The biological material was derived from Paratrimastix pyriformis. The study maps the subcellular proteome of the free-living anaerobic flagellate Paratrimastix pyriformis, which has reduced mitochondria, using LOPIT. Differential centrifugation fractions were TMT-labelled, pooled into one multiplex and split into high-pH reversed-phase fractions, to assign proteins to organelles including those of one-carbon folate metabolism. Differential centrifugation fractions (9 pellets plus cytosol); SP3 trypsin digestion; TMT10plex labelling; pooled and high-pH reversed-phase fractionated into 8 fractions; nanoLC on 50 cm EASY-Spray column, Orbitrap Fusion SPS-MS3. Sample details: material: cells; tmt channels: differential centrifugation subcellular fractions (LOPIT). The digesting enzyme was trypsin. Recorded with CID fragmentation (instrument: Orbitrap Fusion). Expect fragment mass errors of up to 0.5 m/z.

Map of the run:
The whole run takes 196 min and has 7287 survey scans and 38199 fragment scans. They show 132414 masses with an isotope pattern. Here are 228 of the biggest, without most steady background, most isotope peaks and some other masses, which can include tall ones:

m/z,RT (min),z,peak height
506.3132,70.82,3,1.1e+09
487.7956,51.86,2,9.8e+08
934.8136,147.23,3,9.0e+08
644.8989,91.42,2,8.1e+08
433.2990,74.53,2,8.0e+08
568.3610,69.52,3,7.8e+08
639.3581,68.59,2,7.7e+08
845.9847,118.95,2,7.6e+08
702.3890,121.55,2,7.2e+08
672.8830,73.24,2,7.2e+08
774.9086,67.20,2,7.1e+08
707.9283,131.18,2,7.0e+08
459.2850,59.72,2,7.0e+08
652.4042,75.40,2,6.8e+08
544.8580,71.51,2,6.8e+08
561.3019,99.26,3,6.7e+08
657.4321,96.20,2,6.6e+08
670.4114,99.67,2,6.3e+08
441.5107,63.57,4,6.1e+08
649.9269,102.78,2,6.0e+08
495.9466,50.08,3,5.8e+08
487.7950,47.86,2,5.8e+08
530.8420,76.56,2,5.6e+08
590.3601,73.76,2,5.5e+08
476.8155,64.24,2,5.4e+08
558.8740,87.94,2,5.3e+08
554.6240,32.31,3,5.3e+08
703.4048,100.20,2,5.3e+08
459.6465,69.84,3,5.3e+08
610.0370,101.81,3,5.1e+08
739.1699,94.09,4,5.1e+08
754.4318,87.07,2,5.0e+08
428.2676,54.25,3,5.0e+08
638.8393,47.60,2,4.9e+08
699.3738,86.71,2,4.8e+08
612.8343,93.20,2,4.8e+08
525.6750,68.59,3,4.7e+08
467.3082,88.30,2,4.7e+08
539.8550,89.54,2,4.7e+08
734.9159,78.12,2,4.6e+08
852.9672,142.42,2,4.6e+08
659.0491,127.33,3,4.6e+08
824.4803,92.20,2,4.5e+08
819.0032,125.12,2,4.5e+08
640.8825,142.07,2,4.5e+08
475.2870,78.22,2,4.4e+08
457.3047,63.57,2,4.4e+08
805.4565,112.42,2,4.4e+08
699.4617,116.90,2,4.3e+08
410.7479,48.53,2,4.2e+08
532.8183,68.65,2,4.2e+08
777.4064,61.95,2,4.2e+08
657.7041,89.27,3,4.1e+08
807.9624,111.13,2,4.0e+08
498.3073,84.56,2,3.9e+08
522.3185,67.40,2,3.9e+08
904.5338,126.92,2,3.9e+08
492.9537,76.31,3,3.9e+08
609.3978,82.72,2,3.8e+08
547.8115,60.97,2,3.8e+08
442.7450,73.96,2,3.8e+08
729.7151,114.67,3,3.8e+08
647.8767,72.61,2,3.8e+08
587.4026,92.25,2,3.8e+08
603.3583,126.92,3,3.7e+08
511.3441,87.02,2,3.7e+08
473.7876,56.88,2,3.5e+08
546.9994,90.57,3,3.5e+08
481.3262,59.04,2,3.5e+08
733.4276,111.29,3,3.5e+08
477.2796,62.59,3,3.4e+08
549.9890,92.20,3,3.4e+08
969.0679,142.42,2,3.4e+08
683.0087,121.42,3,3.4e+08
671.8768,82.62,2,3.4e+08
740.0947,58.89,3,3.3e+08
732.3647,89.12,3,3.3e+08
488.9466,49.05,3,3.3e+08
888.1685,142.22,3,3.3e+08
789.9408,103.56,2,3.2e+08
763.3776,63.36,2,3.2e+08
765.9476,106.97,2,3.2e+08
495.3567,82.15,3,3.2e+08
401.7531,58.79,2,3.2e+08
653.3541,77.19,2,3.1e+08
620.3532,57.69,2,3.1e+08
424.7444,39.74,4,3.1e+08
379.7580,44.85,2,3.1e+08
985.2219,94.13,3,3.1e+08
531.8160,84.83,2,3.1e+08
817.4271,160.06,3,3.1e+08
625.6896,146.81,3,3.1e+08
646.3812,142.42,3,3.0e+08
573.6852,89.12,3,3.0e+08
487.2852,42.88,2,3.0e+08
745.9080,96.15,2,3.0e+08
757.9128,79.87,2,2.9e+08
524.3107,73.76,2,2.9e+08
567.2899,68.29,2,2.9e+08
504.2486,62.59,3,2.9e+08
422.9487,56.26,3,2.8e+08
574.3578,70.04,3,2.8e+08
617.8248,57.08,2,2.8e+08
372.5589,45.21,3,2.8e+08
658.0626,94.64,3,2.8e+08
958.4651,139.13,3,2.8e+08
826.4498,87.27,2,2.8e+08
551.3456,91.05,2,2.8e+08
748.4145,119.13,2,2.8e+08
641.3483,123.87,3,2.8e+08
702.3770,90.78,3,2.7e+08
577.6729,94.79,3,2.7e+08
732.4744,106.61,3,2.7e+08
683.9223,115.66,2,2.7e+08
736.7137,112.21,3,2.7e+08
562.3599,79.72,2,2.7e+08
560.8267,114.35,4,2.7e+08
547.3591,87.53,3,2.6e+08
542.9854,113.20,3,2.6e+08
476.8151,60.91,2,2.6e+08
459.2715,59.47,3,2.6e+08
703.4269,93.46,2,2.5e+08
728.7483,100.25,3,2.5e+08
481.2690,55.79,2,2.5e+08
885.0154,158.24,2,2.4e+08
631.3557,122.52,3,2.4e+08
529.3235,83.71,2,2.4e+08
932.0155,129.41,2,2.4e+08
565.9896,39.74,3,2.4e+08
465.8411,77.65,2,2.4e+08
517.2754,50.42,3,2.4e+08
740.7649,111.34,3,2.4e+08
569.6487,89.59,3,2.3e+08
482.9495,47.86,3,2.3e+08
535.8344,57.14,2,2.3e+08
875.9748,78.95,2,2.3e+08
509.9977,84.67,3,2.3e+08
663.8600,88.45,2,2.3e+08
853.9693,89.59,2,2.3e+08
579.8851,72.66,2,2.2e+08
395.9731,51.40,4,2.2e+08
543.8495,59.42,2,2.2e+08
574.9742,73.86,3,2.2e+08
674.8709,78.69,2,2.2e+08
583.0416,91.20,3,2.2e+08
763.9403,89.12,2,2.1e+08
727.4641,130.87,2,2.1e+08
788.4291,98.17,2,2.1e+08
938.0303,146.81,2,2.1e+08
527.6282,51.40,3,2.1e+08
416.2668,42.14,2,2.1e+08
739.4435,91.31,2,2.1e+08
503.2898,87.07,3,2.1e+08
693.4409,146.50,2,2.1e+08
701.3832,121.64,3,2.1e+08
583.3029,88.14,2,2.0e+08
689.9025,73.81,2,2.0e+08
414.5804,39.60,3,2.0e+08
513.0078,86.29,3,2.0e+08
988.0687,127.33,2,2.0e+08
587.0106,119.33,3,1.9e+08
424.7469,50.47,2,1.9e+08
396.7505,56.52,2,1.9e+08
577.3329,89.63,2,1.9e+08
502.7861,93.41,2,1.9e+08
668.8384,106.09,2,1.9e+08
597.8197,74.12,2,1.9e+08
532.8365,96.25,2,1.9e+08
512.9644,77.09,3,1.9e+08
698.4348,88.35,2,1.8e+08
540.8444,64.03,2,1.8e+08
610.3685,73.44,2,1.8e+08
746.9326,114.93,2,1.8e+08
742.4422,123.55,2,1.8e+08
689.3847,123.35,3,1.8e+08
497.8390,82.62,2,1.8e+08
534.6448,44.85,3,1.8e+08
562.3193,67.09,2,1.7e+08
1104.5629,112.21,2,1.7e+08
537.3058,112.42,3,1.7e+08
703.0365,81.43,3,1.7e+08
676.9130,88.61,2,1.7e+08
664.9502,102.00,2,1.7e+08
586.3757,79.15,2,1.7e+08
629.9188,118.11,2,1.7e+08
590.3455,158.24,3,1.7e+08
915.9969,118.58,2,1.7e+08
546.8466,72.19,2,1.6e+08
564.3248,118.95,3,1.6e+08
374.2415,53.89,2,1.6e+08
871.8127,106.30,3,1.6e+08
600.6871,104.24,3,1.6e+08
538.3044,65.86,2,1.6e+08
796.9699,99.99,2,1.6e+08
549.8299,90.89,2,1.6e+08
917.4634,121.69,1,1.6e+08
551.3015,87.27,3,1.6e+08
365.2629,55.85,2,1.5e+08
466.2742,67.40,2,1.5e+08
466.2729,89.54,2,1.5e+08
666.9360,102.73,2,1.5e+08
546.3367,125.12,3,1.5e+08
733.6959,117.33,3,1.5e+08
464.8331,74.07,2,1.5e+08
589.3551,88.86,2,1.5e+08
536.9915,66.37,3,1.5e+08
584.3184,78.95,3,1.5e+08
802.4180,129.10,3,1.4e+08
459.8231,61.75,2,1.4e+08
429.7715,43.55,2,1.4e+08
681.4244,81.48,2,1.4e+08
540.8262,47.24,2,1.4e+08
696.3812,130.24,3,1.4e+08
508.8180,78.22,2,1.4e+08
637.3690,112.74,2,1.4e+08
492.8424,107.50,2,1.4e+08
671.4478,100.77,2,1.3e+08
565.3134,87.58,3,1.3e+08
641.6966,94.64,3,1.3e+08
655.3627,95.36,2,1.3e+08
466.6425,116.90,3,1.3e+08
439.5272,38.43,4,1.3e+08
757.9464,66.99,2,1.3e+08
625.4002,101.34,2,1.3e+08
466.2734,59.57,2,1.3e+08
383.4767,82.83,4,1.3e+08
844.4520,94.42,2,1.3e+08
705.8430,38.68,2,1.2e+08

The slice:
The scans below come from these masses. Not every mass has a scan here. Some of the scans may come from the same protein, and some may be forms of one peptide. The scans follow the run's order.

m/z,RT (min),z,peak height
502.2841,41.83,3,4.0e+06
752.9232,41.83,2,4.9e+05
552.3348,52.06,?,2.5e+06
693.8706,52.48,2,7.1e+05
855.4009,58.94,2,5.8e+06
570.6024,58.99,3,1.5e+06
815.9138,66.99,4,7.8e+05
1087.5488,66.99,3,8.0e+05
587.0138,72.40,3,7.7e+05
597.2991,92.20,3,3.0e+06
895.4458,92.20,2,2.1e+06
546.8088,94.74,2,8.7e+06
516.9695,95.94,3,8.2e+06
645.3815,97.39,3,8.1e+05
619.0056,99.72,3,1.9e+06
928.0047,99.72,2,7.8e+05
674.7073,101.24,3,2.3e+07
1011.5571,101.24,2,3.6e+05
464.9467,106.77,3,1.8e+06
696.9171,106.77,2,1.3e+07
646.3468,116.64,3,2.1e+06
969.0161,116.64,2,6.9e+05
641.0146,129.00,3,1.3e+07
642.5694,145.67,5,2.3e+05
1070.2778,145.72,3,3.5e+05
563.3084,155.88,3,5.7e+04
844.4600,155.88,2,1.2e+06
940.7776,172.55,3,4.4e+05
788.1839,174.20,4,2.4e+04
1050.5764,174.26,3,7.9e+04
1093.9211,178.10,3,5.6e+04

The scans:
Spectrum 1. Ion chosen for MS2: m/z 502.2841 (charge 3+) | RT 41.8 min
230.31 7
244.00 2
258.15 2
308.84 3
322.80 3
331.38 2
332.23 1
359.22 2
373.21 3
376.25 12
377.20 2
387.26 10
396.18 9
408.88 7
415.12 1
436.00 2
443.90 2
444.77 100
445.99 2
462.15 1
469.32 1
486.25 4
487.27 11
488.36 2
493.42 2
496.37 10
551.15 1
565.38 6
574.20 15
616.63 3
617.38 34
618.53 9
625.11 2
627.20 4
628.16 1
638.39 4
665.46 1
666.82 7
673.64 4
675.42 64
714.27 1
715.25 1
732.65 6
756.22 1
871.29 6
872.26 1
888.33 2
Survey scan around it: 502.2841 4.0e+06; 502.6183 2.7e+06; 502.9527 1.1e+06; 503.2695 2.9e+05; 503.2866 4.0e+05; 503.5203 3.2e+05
Peak assignments:
- y1 +K[+229.1629], 376.25
- y3 +IQ, 617.38
- y7^2+, 574.20
- b3^2+ +[+229.1629]-ERE, 322.80
- b4^2+ +E, 387.26
- b5^2+ +D, 444.77
- y2-H2O, 486.25
- y1 isotope, 377.20
- y3 isotope, 618.53
ID: [+229.1629]-EREEDIQK[+229.1629]
Estimated confidence: 99%
Also possible: n/a
Protein: 26S proteasome regulatory subunit 7 (PAPYR_10543, A0ABQ8U9I3)

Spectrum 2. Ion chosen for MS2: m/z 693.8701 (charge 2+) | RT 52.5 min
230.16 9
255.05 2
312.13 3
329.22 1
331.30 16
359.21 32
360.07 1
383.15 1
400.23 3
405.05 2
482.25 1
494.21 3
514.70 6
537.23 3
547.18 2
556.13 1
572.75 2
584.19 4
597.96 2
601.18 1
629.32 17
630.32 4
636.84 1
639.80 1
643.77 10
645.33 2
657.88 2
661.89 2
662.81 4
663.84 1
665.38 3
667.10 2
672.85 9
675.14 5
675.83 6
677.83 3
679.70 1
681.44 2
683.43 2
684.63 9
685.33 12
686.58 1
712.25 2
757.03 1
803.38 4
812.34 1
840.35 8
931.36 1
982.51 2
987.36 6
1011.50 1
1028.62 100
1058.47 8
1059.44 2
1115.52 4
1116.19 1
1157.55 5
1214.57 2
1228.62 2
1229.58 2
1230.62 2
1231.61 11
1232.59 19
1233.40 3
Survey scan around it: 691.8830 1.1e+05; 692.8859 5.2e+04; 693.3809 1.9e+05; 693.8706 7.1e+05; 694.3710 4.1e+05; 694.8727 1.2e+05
Peak assignments:
- y4, 400.23
- y5 +F, 547.18
- y7 +QQ, 803.38
- y9 +PQ, 1028.62
- y9^2+, 514.70
- b1 +[+229.1629]-E, 359.21
- b3 +PQ, 584.19
- b4 +Q, 712.25
- b5 +Q, 840.35
- b6 +F, 987.36
- b7 +A, 1058.47
- b8 +G, 1115.52
- y3-NH3, 312.13
- a1, 331.30
- precursor-H2O^2+, 684.63
- b1 isotope, 360.07
- b7 isotope, 1059.44
ID: [+229.1629]-EPQQQFAGPR
Estimated confidence: 99%
Also possible: n/a
Protein: Single-stranded TG1-3 DNA-binding protein (PAPYR_3937, A0ABQ8UKZ5)

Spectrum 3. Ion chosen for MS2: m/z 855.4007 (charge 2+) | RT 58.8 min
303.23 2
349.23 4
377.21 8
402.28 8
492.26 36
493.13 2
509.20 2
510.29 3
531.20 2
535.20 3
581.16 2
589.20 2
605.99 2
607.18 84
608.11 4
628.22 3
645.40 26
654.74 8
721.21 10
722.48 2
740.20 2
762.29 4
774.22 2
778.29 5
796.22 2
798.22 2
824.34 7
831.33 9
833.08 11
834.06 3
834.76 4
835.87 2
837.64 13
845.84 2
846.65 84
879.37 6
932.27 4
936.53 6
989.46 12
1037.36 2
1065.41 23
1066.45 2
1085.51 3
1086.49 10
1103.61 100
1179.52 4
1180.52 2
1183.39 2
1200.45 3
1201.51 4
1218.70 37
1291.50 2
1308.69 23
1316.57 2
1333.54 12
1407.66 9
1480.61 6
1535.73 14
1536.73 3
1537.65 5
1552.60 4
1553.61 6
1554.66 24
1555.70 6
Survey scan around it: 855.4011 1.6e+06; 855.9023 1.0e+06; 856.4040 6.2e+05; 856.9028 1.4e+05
Peak assignments:
- y2 +QR, 303.23
- y3 +V, 402.28
- y4 +E, 531.20
- y5 +N, 645.40
- y6 +E, 774.22
- y7 +G, 831.33
- y8 +T, 932.27
- y9 +G, 989.46
- y10 +N, 1103.61
- y11 +D, 1218.70
- y12 +D, 1333.54
- b1 +[+229.1629]-F, 377.21
- b2 +D, 492.26
- b3 +D, 607.18
- b4 +N, 721.21
- b5 +G, 778.29
- b6 +T, 879.37
- b7 +G, 936.53
- b8 +E, 1065.41
- b9 +N, 1179.52
- b10 +E, 1308.69
- b11 +V, 1407.66
- b12 +Q, 1535.73
- y5-NH3, 628.22
- y10-H2O, 1085.51
- y10-NH3, 1086.49
- y11-H2O, 1200.45
- y11-NH3, 1201.51
- y12-NH3, 1316.57
- b3-H2O, 589.20
- b10-NH3, 1291.50
- a1, 349.23
- precursor-H2O^2+, 846.65
- b2 isotope, 493.13
- b3 isotope, 608.11
- b8 isotope, 1066.45
- b9 isotope, 1180.52
- b12 isotope, 1536.73
ID: [+229.1629]-FDDNGTGENEVQR
Estimated confidence: 99%
Also possible: n/a
Protein: 26S proteasome regulatory subunit 7 (PAPYR_10543, A0ABQ8U9I3)

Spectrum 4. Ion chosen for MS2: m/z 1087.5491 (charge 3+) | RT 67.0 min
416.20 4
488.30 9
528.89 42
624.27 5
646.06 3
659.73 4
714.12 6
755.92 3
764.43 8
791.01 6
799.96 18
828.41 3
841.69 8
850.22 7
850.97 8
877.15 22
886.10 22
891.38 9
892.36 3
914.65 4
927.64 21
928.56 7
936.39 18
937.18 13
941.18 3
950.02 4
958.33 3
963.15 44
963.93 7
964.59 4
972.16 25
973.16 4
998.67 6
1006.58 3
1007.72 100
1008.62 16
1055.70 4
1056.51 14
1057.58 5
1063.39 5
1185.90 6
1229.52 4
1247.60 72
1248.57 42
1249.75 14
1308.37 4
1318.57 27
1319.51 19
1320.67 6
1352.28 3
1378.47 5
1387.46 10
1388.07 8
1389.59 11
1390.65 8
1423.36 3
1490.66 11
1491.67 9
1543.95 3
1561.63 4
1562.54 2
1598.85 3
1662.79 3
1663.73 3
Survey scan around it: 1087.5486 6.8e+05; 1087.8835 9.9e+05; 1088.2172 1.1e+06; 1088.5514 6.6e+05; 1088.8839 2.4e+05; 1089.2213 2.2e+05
Peak assignments:
- y4, 488.30
- y9, 891.38
- y11 +GD, 1063.39
- y13 +PS, 1247.60
- y13^2+, 624.27
- y14 +A, 1318.57
- y14^2+, 659.73
- y15 +A, 1389.59
- y16 +T, 1490.66
- y17 +A, 1561.63
- y18 +T, 1662.79
- y28^2+, 1423.36
- b2 +[+229.1629]-AD, 416.20
- b6^2+, 528.89
- b10^2+, 714.12
- b11^2+ +T, 764.43
- b12 +A, 1598.85
- b12^2+, 799.96
- b14^2+ +TA, 886.10
- b15^2+ +T, 936.39
- b16^2+ +A, 972.16
- b17^2+ +A, 1007.72
- b24^2+, 1308.37
- b26^2+ +SA, 1387.46
- b29^2+ +PSE, 1543.95
- y13-H2O, 1229.52
- b14-H2O^2+, 877.15
- b15-H2O^2+, 927.64
- b16-H2O^2+, 963.15
- b17-H2O^2+, 998.67
- b6 or b18^2+, 1056.51
- y9 isotope, 892.36
- y13 isotope, 1248.57
- y14 isotope, 1319.51
- y15 isotope, 1390.65
- y16 isotope, 1491.67
- y17 isotope, 1562.54
- y18 isotope, 1663.73
ID: [+229.1629]-ADK[+229.1629]PADPTTATATATAAPSGDSSASAPSER
Estimated confidence: 99%
Also possible: n/a
Protein: Splicing factor U2af 38 kDa subunit (PAPYR_5106, A0ABQ8UJR6)

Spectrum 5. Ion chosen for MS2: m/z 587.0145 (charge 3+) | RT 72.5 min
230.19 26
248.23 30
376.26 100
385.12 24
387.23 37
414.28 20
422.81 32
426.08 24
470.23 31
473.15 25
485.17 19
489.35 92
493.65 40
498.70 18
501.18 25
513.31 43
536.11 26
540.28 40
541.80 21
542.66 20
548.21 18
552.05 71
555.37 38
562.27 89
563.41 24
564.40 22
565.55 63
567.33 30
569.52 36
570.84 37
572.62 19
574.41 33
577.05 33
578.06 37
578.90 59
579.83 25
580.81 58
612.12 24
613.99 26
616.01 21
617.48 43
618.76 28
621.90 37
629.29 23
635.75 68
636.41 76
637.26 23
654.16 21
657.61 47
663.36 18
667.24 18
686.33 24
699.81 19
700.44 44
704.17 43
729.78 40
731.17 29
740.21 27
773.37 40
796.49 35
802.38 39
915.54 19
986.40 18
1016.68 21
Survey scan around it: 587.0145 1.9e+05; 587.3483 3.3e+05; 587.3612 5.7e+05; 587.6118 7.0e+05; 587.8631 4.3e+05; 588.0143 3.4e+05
Peak assignments:
- y1 +K[+229.1629], 376.26
- y2 +L, 489.35
- y3 +F, 636.41
- y4 +H, 773.37
- y11^2+, 729.78
- b2 +[+229.1629]-AI, 414.28
- b5 +ASN, 686.33
- b7 +TQ, 915.54
- b8 +A, 986.40
- b8^2+, 493.65
- b9^2+ +H, 562.27
- b10^2+ +F, 635.75
- y3 isotope, 637.26
ID: [+229.1629]-AIASNTQAHFLK[+229.1629]
Estimated confidence: 99%
Also possible: n/a
Protein: 26S proteasome regulatory subunit S10B B (PAPYR_4116, A0ABQ8UMN2)

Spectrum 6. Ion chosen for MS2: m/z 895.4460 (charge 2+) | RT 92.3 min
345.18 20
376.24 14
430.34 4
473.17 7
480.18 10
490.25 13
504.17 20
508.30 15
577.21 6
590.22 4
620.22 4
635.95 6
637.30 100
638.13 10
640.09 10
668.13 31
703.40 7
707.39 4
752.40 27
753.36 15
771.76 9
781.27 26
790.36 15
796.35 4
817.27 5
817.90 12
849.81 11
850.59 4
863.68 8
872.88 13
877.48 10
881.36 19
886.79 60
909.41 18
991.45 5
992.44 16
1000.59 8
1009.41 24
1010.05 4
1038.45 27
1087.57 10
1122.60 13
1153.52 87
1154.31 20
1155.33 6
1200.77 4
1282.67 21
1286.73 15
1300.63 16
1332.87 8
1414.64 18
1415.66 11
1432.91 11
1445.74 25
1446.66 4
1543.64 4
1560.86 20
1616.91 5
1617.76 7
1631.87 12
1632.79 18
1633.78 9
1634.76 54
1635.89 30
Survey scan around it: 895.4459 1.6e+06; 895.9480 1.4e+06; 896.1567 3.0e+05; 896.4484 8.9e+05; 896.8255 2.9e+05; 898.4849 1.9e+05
Peak assignments:
- y1 +K[+229.1629], 376.24
- y3 +FN, 637.30
- y4 +D, 752.40
- y5 +E, 881.36
- y6 +Q, 1009.41
- y7 +I, 1122.60
- y8 +C[+57.0215], 1282.67
- y9 +Y, 1445.74
- b1 +[+229.1629]-D, 345.18
- b2 +Y, 508.30
- b3 +C[+57.0215], 668.13
- b4 +I, 781.27
- b5 +Q, 909.41
- b6 +E, 1038.45
- b7 +D, 1153.52
- b8 +F, 1300.63
- b9 +N, 1414.64
- y2-NH3, 473.17
- y3-NH3, 620.22
- y6-H2O, 991.45
- y6-NH3, 992.44
- a2, 480.18
- a3, 640.09
- y2 or b2-H2O, 490.25
- precursor-H2O^2+, 886.79
- y3 isotope, 638.13
- b9 isotope, 1415.66
- y9 isotope, 1446.66
ID: [+229.1629]-DYC[+57.0215]IQEDFNK[+229.1629]
Estimated confidence: 99%
Also possible: n/a
Protein: 26S proteasome regulatory subunit S10B B (PAPYR_4116, A0ABQ8UMN2)

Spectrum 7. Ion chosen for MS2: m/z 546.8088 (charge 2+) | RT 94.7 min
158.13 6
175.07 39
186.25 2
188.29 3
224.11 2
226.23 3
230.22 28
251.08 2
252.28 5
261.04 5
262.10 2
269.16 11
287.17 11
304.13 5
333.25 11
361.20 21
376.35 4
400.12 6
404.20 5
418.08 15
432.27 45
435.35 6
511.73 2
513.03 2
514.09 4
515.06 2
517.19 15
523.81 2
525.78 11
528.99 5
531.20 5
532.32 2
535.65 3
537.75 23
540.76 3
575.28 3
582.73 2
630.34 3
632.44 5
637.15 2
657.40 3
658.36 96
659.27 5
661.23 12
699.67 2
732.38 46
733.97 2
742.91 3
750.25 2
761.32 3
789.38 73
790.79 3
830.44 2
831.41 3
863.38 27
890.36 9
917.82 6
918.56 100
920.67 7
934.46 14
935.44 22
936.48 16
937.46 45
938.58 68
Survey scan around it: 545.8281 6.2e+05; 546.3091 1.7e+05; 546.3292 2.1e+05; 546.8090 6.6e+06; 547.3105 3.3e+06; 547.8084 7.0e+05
Peak assignments:
- y1 +R, 175.07
- y2 +E, 304.13
- y5 +LLM, 661.23
- y6 +A, 732.38
- b1 +[+229.1629]-M, 361.20
- b2 +A, 432.27
- b4 +LL, 658.36
- b5 +M, 789.38
- b6 +E, 918.56
- y1-NH3, 158.13
- y2-NH3, 287.17
- y3-NH3, 418.08
- y4-NH3, 531.20
- a1, 333.25
- a2, 404.20
- a3, 517.19
- precursor-H2O^2+, 537.75
- y4-NH3 isotope, 532.32
- b4 isotope, 659.27
ID: [+229.1629]-MALLMER
Estimated confidence: 70%
Also possible: n/a
Protein: Ribosomal biogenesis regulatory protein (PAPYR_5147, A0ABQ8UJU4), if the peptide is right

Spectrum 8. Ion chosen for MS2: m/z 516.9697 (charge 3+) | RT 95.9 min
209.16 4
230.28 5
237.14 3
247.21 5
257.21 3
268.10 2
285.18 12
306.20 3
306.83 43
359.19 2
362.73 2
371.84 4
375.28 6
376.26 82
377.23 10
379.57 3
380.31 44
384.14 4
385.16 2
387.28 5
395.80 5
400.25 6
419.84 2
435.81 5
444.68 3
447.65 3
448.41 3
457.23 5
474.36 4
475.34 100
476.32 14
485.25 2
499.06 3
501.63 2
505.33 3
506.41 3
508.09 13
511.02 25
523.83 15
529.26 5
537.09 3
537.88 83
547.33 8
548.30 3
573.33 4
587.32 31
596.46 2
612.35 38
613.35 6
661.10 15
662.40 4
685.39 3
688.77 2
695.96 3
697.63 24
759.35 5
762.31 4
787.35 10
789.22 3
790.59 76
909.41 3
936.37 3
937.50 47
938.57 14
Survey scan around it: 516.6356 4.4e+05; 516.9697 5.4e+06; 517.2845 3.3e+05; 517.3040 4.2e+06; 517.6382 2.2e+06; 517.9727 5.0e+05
Peak assignments:
- y1 +K[+229.1629], 376.26
- y2 +V, 475.34
- y3 +H, 612.35
- y3^2+, 306.83
- y4^2+ +F, 380.31
- b2 +[+229.1629]-GL, 400.25
- b3 +F, 547.33
- b5^2+ +NE, 395.80
- b6 +F, 937.50
- b7^2+ +H, 537.88
- b8^2+ +V, 587.32
- y1-NH3, 359.19
- precursor-H2O^3+, 511.02
- y1 isotope, 377.23
- y2 isotope, 476.32
- b3 isotope, 548.30
- y3 isotope, 613.35
- b6 isotope, 938.57
ID: [+229.1629]-GLFNEFHVK[+229.1629]
Estimated confidence: 99%
Also possible: n/a
Protein: Single-stranded TG1-3 DNA-binding protein (PAPYR_3937, A0ABQ8UKZ5)

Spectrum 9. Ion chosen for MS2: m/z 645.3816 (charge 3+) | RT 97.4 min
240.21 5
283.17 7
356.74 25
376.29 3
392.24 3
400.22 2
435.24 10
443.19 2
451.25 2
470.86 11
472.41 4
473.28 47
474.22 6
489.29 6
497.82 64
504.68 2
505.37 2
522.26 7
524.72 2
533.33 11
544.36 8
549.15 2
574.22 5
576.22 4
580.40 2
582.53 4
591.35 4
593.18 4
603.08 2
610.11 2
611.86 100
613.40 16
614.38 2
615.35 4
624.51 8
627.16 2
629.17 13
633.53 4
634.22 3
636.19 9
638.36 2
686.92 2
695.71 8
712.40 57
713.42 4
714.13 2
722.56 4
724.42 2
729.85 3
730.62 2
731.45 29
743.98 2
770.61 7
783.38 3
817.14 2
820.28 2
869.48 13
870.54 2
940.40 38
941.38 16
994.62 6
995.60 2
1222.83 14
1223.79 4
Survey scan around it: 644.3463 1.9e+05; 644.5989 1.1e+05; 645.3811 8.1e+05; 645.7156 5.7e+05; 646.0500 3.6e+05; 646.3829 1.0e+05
Peak assignments:
- y1 +K[+229.1629], 376.29
- y2 +P, 473.28
- y3 +A, 544.36
- y4 +A, 615.35
- y5 +P, 712.40
- y5^2+, 356.74
- y6 +A, 783.38
- y6^2+, 392.24
- y8 +PN, 994.62
- y8^2+, 497.82
- y9^2+ +A, 533.33
- b3 +[+229.1629]-NVM, 574.22
- b6 +PVV, 869.48
- b6^2+, 435.24
- b7 +A, 940.40
- b7^2+, 470.86
- b9^2+ +PN, 576.22
- b10 +A, 1222.83
- b10^2+, 611.86
- b13^2+ +PAA, 731.45
- b13-H2O^2+, 722.56
- y2 isotope, 474.22
- y5 isotope, 713.42
- b6 isotope, 870.54
- b7 isotope, 941.38
- y8 isotope, 995.60
- b10 isotope, 1223.79
ID: [+229.1629]-NVMPVVAPNAPAAPK[+229.1629]
Estimated confidence: 99%
Also possible: n/a
Protein: Ribosomal biogenesis regulatory protein (PAPYR_5147, A0ABQ8UJU4)

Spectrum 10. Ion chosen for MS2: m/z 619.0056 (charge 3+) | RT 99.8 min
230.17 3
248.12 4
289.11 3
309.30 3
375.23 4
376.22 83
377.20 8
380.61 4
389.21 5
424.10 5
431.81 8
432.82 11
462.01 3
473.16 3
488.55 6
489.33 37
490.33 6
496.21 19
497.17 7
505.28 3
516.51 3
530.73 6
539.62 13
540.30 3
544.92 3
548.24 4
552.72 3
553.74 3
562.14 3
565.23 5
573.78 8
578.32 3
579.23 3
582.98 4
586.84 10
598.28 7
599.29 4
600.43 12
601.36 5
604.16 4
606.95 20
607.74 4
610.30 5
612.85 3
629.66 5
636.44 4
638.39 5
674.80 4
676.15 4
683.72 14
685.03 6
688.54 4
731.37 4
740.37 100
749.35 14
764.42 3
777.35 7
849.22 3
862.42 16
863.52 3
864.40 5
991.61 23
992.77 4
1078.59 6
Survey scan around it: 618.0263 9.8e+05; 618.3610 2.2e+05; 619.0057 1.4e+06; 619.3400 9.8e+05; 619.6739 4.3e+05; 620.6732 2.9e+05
Peak assignments:
- y1 +K[+229.1629], 376.22
- y2 +L, 489.33
- y4 +C[+57.0215]Q, 777.35
- y5 +S, 864.40
- y5^2+, 432.82
- y7^2+ +LE, 553.74
- y8^2+ +L, 610.30
- b2 +[+229.1629]-DQ, 473.16
- b4 +YL, 749.35
- b5 +L, 862.42
- b6 +E, 991.61
- b6^2+, 496.21
- b7 +S, 1078.59
- b7^2+, 539.62
- b9^2+ +C[+57.0215]Q, 683.72
- b10^2+ +L, 740.37
- y3-NH3, 600.43
- y1 isotope, 377.20
- y2 isotope, 490.33
- y3-NH3 isotope, 601.36
- b5 isotope, 863.52
- b6 isotope, 992.77
ID: [+229.1629]-DQYLLESC[+57.0215]QLK[+229.1629]
Estimated confidence: 99%
Also possible: n/a
Protein: Ribosomal biogenesis regulatory protein (PAPYR_5147, A0ABQ8UJU4)

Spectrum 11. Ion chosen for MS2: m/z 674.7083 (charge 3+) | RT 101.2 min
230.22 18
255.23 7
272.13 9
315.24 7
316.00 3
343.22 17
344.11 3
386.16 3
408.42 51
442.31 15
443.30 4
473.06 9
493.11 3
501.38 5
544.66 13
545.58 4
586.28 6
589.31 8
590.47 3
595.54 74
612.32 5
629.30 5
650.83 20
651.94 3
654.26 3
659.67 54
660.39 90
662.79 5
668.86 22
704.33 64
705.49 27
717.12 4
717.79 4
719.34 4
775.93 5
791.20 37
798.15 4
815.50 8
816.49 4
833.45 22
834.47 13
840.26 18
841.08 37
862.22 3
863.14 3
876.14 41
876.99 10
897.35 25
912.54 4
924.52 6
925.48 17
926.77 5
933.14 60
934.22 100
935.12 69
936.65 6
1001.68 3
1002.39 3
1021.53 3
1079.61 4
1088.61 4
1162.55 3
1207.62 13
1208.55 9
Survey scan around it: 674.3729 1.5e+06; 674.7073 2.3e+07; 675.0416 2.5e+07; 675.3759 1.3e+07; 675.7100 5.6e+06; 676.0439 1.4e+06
Peak assignments:
- y2 +PR, 272.13
- y3 +K[+229.1629], 629.30
- y4 +W, 815.50
- y4^2+, 408.42
- y6 +GE, 1001.68
- y6^2+, 501.38
- y7 +S, 1088.61
- y7^2+, 544.66
- y8^2+ +T, 595.54
- y9^2+ +E, 659.67
- y11^2+ +FD, 791.20
- y12^2+ +V, 840.26
- b1 +[+229.1629]-L, 343.22
- b2 +V, 442.31
- b3 +F, 589.31
- b4 +D, 704.33
- b5 +E, 833.45
- b7 +TS, 1021.53
- b9 +GE, 1207.62
- b11^2+ +WK[+229.1629], 876.14
- b12^2+ +P, 924.52
- y8-H2O^2+, 586.28
- y9-H2O^2+, 650.83
- precursor-H2O^3+, 668.86
- b2 isotope, 443.30
- b3 isotope, 590.47
- b4 isotope, 705.49
- y4 isotope, 816.49
- b5 isotope, 834.47
- b9 isotope, 1208.55
ID: [+229.1629]-LVFDETSGEWK[+229.1629]PR
Estimated confidence: 99%
Also possible: n/a
Protein: Ribosomal biogenesis regulatory protein (PAPYR_5147, A0ABQ8UJU4)

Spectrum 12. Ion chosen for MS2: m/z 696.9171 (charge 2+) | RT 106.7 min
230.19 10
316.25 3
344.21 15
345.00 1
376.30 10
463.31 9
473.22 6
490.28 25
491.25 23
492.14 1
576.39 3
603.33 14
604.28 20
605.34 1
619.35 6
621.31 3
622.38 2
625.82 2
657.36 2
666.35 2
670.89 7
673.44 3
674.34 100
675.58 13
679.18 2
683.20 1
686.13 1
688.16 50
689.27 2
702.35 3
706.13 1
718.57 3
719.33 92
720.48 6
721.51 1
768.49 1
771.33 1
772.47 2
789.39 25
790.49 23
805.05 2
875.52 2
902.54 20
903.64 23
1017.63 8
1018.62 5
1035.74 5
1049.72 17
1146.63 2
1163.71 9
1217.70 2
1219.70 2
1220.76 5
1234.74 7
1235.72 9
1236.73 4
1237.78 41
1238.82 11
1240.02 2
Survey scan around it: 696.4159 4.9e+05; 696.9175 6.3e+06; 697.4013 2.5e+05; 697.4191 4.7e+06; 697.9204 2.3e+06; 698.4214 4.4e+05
Peak assignments:
- y1 +K[+229.1629], 376.30
- y2 +N, 490.28
- y3 +I, 603.33
- y4 +A, 674.34
- y5 +D, 789.39
- y6 +L, 902.54
- y7 +F, 1049.72
- b1 +[+229.1629]-N, 344.21
- b3 +FL, 604.28
- b4 +D, 719.33
- b6 +AI, 903.64
- b7 +N, 1017.63
- y4-NH3, 657.36
- b4-NH3, 702.35
- a1, 316.25
- a2, 463.31
- a3, 576.39
- a6, 875.52
- precursor-H2O^2+, 688.16
- b3 isotope, 605.34
- b4 isotope, 720.48
- b7 isotope, 1018.62
ID: [+229.1629]-NFLDAINK[+229.1629]
Estimated confidence: 99%
Also possible: n/a
Protein: 26S proteasome regulatory subunit 7 (PAPYR_10543, A0ABQ8U9I3)

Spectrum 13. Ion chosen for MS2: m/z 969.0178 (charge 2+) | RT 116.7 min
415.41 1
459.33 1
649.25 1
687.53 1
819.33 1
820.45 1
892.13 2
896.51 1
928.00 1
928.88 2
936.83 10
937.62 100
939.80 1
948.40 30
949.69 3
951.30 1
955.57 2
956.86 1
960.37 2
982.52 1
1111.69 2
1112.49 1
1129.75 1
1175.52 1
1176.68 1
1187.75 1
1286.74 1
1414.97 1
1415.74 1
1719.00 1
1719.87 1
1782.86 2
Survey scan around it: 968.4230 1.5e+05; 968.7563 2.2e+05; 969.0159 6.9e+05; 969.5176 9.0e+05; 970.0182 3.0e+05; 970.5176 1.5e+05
Peak assignments:
- b7, 982.52
- y6-H2O, 937.62
ID: [+229.1629]-GQFSLGYGFVEM[+15.9949]K[+229.1629]
Estimated confidence: 98%
Also possible: n/a
Protein: Single-stranded TG1-3 DNA-binding protein (PAPYR_3937, A0ABQ8UKZ5)

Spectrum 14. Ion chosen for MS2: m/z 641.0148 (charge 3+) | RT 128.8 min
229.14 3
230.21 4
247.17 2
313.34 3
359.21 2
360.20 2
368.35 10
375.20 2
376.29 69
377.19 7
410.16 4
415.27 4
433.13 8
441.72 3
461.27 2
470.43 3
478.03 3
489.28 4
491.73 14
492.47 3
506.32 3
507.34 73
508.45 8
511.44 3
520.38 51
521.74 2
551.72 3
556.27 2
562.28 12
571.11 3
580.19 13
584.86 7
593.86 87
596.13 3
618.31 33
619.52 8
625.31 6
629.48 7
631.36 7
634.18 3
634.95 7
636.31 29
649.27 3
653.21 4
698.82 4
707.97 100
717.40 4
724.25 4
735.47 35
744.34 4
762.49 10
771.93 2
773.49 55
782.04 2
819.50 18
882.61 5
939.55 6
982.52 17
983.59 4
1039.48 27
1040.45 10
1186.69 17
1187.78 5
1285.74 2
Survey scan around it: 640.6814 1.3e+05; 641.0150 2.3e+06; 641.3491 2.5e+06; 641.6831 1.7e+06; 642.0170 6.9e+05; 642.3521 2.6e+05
Peak assignments:
- y1 +K[+229.1629], 376.29
- y2 +M, 507.34
- y3 +E, 636.31
- y4 +V, 735.47
- y4^2+, 368.35
- y5 +F, 882.61
- y5^2+, 441.72
- y6 +G, 939.55
- y6^2+, 470.43
- y7^2+ +Y, 551.72
- y8^2+ +G, 580.19
- b2 +[+229.1629]-GQ, 415.27
- b3 +F, 562.28
- b4 +S, 649.27
- b5 +L, 762.49
- b6 +G, 819.50
- b6^2+, 410.16
- b7 +Y, 982.52
- b7^2+, 491.73
- b8 +G, 1039.48
- b8^2+, 520.38
- b9 +F, 1186.69
- b9^2+, 593.86
- b10 +V, 1285.74
- b11^2+ +E, 707.97
- b12^2+ +M, 773.49
- y2-H2O, 489.28
- y3-H2O, 618.31
- y4-H2O, 717.40
- b4-H2O, 631.36
- b5-H2O, 744.34
- b9-H2O^2+, 584.86
- y1 isotope, 377.19
- y2 isotope, 508.45
- b7 isotope, 983.59
- b8 isotope, 1040.45
- b9 isotope, 1187.78
ID: [+229.1629]-GQFSLGYGFVEMK[+229.1629]
Estimated confidence: 99%
Also possible: n/a
Protein: Single-stranded TG1-3 DNA-binding protein (PAPYR_3937, A0ABQ8UKZ5)

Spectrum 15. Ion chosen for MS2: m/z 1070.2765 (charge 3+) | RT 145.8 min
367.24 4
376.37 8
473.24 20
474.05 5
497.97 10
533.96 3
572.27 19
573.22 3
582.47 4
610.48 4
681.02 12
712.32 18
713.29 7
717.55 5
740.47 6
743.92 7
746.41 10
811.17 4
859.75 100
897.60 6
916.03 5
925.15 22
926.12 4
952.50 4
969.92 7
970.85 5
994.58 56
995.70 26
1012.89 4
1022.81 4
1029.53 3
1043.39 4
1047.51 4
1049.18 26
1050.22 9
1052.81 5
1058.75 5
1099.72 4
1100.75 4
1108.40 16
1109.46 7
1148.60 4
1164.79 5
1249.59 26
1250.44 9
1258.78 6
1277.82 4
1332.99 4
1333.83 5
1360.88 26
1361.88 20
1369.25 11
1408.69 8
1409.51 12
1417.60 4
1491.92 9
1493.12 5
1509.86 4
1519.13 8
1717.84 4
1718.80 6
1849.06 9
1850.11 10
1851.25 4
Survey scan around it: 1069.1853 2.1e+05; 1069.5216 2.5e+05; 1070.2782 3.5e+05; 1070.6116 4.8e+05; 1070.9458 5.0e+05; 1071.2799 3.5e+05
Relative to scan 9, the neutral mass is about 1274.68 Da heavier. The peaks in common include that scan's y1, y5, y8 and y8^2+. Shifted by that mass, divided by the ion's charge: that scan's b3 to 1849.06 (b17 here), b7^2+ to 1108.40 (b21^2+ here), b10^2+ to 1249.59 (b24^2+ here).
Peak assignments:
- y1 +K[+229.1629], 376.37
- y5, 712.32
- y7 +NA, 897.60
- y8 +P, 994.58
- y8^2+, 497.97
- y10 +VA, 1164.79
- y12 +PV, 1360.88
- y12^2+, 681.02
- y13 +M, 1491.92
- y13^2+, 746.41
- b4, 572.27
- b6 +PA, 740.47
- b8 +PD, 952.50
- b10 +PV, 1148.60
- b16, 1717.84
- b16^2+, 859.75
- b17 +M, 1849.06
- b17^2+, 925.15
- b21^2+, 1108.40
- b24^2+ +PNA, 1249.59
- y9-H2O, 1047.51
- b14-H2O^2+, 743.92
- b17-H2O^2+, 916.03
- y2 or b3, 473.24
- b4 isotope, 573.22
- y5 isotope, 713.29
- y12 isotope, 1361.88
- b17 isotope, 1850.11
ID: [+229.1629]-TAAVPAPDPVALTANVMPVVAPNAPAAPK[+229.1629]
Estimated confidence: 99%
Also possible: n/a
Protein: Ribosomal biogenesis regulatory protein (PAPYR_5147, A0ABQ8UJU4)

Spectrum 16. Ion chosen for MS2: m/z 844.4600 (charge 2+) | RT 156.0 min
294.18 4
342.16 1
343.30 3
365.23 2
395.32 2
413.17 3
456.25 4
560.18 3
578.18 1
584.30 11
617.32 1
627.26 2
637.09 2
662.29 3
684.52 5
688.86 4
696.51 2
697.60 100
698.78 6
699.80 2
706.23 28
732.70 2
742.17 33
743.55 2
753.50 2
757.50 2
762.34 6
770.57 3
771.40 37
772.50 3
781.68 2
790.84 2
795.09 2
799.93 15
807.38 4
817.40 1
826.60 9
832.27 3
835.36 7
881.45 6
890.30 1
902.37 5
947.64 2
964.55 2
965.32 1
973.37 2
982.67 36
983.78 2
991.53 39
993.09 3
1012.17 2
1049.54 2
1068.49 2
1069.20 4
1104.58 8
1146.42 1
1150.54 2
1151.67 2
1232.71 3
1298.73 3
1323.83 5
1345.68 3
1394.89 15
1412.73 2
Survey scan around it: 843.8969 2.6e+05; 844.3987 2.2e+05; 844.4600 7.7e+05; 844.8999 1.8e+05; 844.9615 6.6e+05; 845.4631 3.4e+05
Peak assignments:
- y3 +FGA, 294.18
- y4 +A, 365.23
- y7 +PDE, 706.23
- y8 +T, 807.38
- y10 +PS, 991.53
- y11 +L, 1104.58
- y12 +Q, 1232.71
- y13 +L, 1345.68
- b1 +[+229.1629]-L, 343.30
- b2 +L, 456.25
- b3 +Q, 584.30
- b4 +L, 697.60
- b6 +PS, 881.45
- b7 +T, 982.67
- b10 +PDE, 1323.83
- b11 +A, 1394.89
- b4 isotope, 698.78
- b7 isotope, 983.78
ID: [+229.1629]-LLQLPSTPDEAFGA
Estimated confidence: 99%
Also possible: n/a
Protein: Ribosomal biogenesis regulatory protein (PAPYR_5147, A0ABQ8UJU4)

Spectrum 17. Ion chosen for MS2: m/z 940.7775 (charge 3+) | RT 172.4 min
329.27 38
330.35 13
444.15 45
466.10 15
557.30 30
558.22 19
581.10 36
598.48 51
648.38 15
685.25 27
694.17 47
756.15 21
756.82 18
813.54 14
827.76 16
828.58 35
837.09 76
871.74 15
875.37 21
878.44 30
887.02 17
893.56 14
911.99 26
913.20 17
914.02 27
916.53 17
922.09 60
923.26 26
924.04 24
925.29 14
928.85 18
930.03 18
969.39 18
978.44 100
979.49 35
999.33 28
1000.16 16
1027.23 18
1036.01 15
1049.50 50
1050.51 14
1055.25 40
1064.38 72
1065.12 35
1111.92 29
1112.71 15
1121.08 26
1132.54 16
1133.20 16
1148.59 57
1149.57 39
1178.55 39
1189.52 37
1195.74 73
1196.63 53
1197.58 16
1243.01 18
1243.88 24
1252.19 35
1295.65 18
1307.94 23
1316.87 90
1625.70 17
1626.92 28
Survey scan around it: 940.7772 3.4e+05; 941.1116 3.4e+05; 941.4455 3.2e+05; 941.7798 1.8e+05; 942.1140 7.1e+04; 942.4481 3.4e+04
Peak assignments:
- y3 +GPR, 329.27
- y4 +D, 444.15
- y5 +I, 557.30
- y6 +Q, 685.25
- y9 +DQA, 999.33
- y11 +PV, 1195.74
- y11^2+, 598.48
- y15^2+, 837.09
- y17^2+ +AV, 922.09
- y19^2+ +NL, 1036.01
- y20^2+ +G, 1064.38
- y22^2+ +DL, 1178.55
- b3 +[+42.0106]-M[+15.9949]EF, 466.10
- b4 +D, 581.10
- b5 +L, 694.17
- b9, 1049.50
- b10 +V, 1148.59
- b11 +F, 1295.65
- b14 +DNT, 1625.70
- b14^2+, 813.54
- b20^2+, 1132.54
- b21^2+ +I, 1189.52
- b17^2+ or y18-H2O^2+, 969.39
- b8 or y18^2+, 978.44
- y9 isotope, 1000.16
- b9 isotope, 1050.51
- b10 isotope, 1149.57
- y11 isotope, 1196.63
ID: [+42.0106]-M[+15.9949]EFDLGNLAVFDNTPVDQAQIDGPR
Estimated confidence: 99%
Also possible: n/a
Protein: Ribosomal biogenesis regulatory protein (PAPYR_5147, A0ABQ8UJU4)

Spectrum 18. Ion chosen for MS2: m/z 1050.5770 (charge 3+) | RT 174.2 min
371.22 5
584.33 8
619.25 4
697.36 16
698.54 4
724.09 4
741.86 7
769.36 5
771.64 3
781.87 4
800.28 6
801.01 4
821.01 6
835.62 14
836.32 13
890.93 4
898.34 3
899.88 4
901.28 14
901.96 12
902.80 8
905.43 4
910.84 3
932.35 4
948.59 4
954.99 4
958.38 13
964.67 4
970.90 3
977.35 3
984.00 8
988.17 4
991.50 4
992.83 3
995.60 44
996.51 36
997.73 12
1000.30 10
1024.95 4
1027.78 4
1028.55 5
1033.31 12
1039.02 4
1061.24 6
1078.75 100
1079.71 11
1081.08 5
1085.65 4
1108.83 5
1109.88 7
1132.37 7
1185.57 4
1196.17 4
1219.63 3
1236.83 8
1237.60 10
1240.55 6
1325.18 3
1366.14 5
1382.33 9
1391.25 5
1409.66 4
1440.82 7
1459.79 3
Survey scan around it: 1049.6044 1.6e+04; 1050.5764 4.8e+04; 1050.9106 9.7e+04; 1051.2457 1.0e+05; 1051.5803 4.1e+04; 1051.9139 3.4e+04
Peak assignments:
- y3 +VPR, 371.22
- y7, 769.36
- y9 +PE, 995.60
- y10 +L, 1108.83
- y11 +Q, 1236.83
- b3 +[+229.1629]-LLQ, 584.33
- b4 +L, 697.36
- b14^2+, 835.62
- b15^2+ +M, 901.28
- b7-H2O, 964.67
- b4 isotope, 698.54
ID: [+229.1629]-LLQLPSTPDEAFGAMIQLPEPTTVVPR
Estimated confidence: 90%
Also possible: n/a
Protein: Ribosomal biogenesis regulatory protein (PAPYR_5147, A0ABQ8UJU4)

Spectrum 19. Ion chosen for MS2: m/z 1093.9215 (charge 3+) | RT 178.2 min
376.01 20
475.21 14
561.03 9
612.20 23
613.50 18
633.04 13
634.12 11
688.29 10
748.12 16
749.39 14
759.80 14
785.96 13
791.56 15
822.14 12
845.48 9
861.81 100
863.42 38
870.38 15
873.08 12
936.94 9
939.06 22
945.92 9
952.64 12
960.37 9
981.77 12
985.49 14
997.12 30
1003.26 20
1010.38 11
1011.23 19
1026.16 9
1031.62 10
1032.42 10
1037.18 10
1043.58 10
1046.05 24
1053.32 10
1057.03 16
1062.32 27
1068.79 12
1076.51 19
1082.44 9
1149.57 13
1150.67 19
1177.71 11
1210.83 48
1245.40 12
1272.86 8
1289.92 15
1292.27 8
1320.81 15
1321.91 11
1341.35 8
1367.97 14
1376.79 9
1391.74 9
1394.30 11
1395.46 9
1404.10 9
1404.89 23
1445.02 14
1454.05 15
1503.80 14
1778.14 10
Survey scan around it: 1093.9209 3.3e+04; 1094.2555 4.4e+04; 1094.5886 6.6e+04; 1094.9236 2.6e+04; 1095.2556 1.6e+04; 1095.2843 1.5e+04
Against scan 8, this peptide measures about 1730.86 Da heavier. Recurring here: scan 8's y1, y2 and y3.
Peak assignments:
- y1 +K[+229.1629], 376.01
- y2 +V, 475.21
- y3 +H, 612.20
- y6 +N[+0.9840]EF, 1003.26
- y7 +F, 1150.67
- y9 +GL, 1320.81
- y10 +A, 1391.74
- y14^2+, 939.06
- b12^2+, 759.80
- y5-H2O, 870.38
- y6-H2O, 985.49
- y9 isotope, 1321.91
ID: [+229.1629]-VFASNLPFALNDEQLAGLFN[+0.9840]EFHVK[+229.1629]
Estimated confidence: 75%
Also possible: [+229.1629]-VFASNLPFALNDEQ[+0.9840]LAGLFNEFHVK[+229.1629] (5%)
These differ only in where the modification sits.
Protein: Single-stranded TG1-3 DNA-binding protein (PAPYR_3937, A0ABQ8UKZ5)

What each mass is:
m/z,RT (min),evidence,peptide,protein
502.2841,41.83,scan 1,[+229.1629]-EREEDIQK[+229.1629],26S proteasome regulatory subunit 7 (A0ABQ8U9I3)
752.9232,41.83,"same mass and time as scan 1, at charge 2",[+229.1629]-EREEDIQK[+229.1629],26S proteasome regulatory subunit 7 (A0ABQ8U9I3)
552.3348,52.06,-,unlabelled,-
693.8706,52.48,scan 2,[+229.1629]-EPQQQFAGPR,Single-stranded TG1-3 DNA-binding protein (A0ABQ8UKZ5)
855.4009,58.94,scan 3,[+229.1629]-FDDNGTGENEVQR,26S proteasome regulatory subunit 7 (A0ABQ8U9I3)
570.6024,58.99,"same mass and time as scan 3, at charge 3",[+229.1629]-FDDNGTGENEVQR,26S proteasome regulatory subunit 7 (A0ABQ8U9I3)
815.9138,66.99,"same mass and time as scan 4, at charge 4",[+229.1629]-ADK[+229.1629]PADPTTATATATAAPSGDSSASAPSER,Splicing factor U2af 38 kDa subunit (A0ABQ8UJR6)
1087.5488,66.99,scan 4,[+229.1629]-ADK[+229.1629]PADPTTATATATAAPSGDSSASAPSER,Splicing factor U2af 38 kDa subunit (A0ABQ8UJR6)
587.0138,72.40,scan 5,[+229.1629]-AIASNTQAHFLK[+229.1629],26S proteasome regulatory subunit S10B B (A0ABQ8UMN2)
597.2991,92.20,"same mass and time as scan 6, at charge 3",[+229.1629]-DYC[+57.0215]IQEDFNK[+229.1629],26S proteasome regulatory subunit S10B B (A0ABQ8UMN2)
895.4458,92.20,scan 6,[+229.1629]-DYC[+57.0215]IQEDFNK[+229.1629],26S proteasome regulatory subunit S10B B (A0ABQ8UMN2)
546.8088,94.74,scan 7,[+229.1629]-MALLMER (uncertain),"Ribosomal biogenesis regulatory protein (A0ABQ8UJU4), if the peptide is right"
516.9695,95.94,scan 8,[+229.1629]-GLFNEFHVK[+229.1629],Single-stranded TG1-3 DNA-binding protein (A0ABQ8UKZ5)
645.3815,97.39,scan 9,[+229.1629]-NVMPVVAPNAPAAPK[+229.1629],Ribosomal biogenesis regulatory protein (A0ABQ8UJU4)
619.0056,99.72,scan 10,[+229.1629]-DQYLLESC[+57.0215]QLK[+229.1629],Ribosomal biogenesis regulatory protein (A0ABQ8UJU4)
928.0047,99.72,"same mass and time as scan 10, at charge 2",[+229.1629]-DQYLLESC[+57.0215]QLK[+229.1629],Ribosomal biogenesis regulatory protein (A0ABQ8UJU4)
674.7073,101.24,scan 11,[+229.1629]-LVFDETSGEWK[+229.1629]PR,Ribosomal biogenesis regulatory protein (A0ABQ8UJU4)
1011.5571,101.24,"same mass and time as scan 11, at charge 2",[+229.1629]-LVFDETSGEWK[+229.1629]PR,Ribosomal biogenesis regulatory protein (A0ABQ8UJU4)
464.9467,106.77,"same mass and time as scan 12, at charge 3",[+229.1629]-NFLDAINK[+229.1629],26S proteasome regulatory subunit 7 (A0ABQ8U9I3)
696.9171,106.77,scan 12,[+229.1629]-NFLDAINK[+229.1629],26S proteasome regulatory subunit 7 (A0ABQ8U9I3)
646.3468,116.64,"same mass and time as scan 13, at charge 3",[+229.1629]-GQFSLGYGFVEM[+15.9949]K[+229.1629],Single-stranded TG1-3 DNA-binding protein (A0ABQ8UKZ5)
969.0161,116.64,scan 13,[+229.1629]-GQFSLGYGFVEM[+15.9949]K[+229.1629],Single-stranded TG1-3 DNA-binding protein (A0ABQ8UKZ5)
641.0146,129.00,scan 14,[+229.1629]-GQFSLGYGFVEMK[+229.1629],Single-stranded TG1-3 DNA-binding protein (A0ABQ8UKZ5)
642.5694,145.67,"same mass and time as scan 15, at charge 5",[+229.1629]-TAAVPAPDPVALTANVMPVVAPNAPAAPK[+229.1629],Ribosomal biogenesis regulatory protein (A0ABQ8UJU4)
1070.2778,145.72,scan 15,[+229.1629]-TAAVPAPDPVALTANVMPVVAPNAPAAPK[+229.1629],Ribosomal biogenesis regulatory protein (A0ABQ8UJU4)
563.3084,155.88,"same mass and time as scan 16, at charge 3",[+229.1629]-LLQLPSTPDEAFGA,Ribosomal biogenesis regulatory protein (A0ABQ8UJU4)
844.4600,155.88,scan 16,[+229.1629]-LLQLPSTPDEAFGA,Ribosomal biogenesis regulatory protein (A0ABQ8UJU4)
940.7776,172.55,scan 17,[+42.0106]-M[+15.9949]EFDLGNLAVFDNTPVDQAQIDGPR,Ribosomal biogenesis regulatory protein (A0ABQ8UJU4)
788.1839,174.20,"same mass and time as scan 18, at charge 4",[+229.1629]-LLQLPSTPDEAFGAMIQLPEPTTVVPR,Ribosomal biogenesis regulatory protein (A0ABQ8UJU4)
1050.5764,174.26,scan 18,[+229.1629]-LLQLPSTPDEAFGAMIQLPEPTTVVPR,Ribosomal biogenesis regulatory protein (A0ABQ8UJU4)
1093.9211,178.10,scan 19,[+229.1629]-VFASNLPFALNDEQLAGLFN[+0.9840]EFHVK[+229.1629] (site uncertain),Single-stranded TG1-3 DNA-binding protein (A0ABQ8UKZ5)

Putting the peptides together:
- Scans 1, 3 and 12: 3 peptides of 26S proteasome regulatory subunit 7 (PAPYR_10543, A0ABQ8U9I3). These scans cover residues 37-44, 327-339 and 450-457 of its 475 residues.
- Scans 2, 8, 13, 14 and 19: 4 peptides of Single-stranded TG1-3 DNA-binding protein (PAPYR_3937, A0ABQ8UKZ5). These scans cover residues 38-50, 125-134 and 167-191 of its 274 residues.
- Scans 5 and 6: 2 peptides of 26S proteasome regulatory subunit S10B B (PAPYR_4116, A0ABQ8UMN2). These scans cover residues 186-197 and 360-369 of its 389 residues.
- Scans 9, 10, 11, 15, 16, 17 and 18: 7 peptides of Ribosomal biogenesis regulatory protein (PAPYR_5147, A0ABQ8UJU4). These scans cover residues 1-25, 27-37, 45-71, 101-113 and 192-220 of its 593 residues. Scan 7 may belong here too.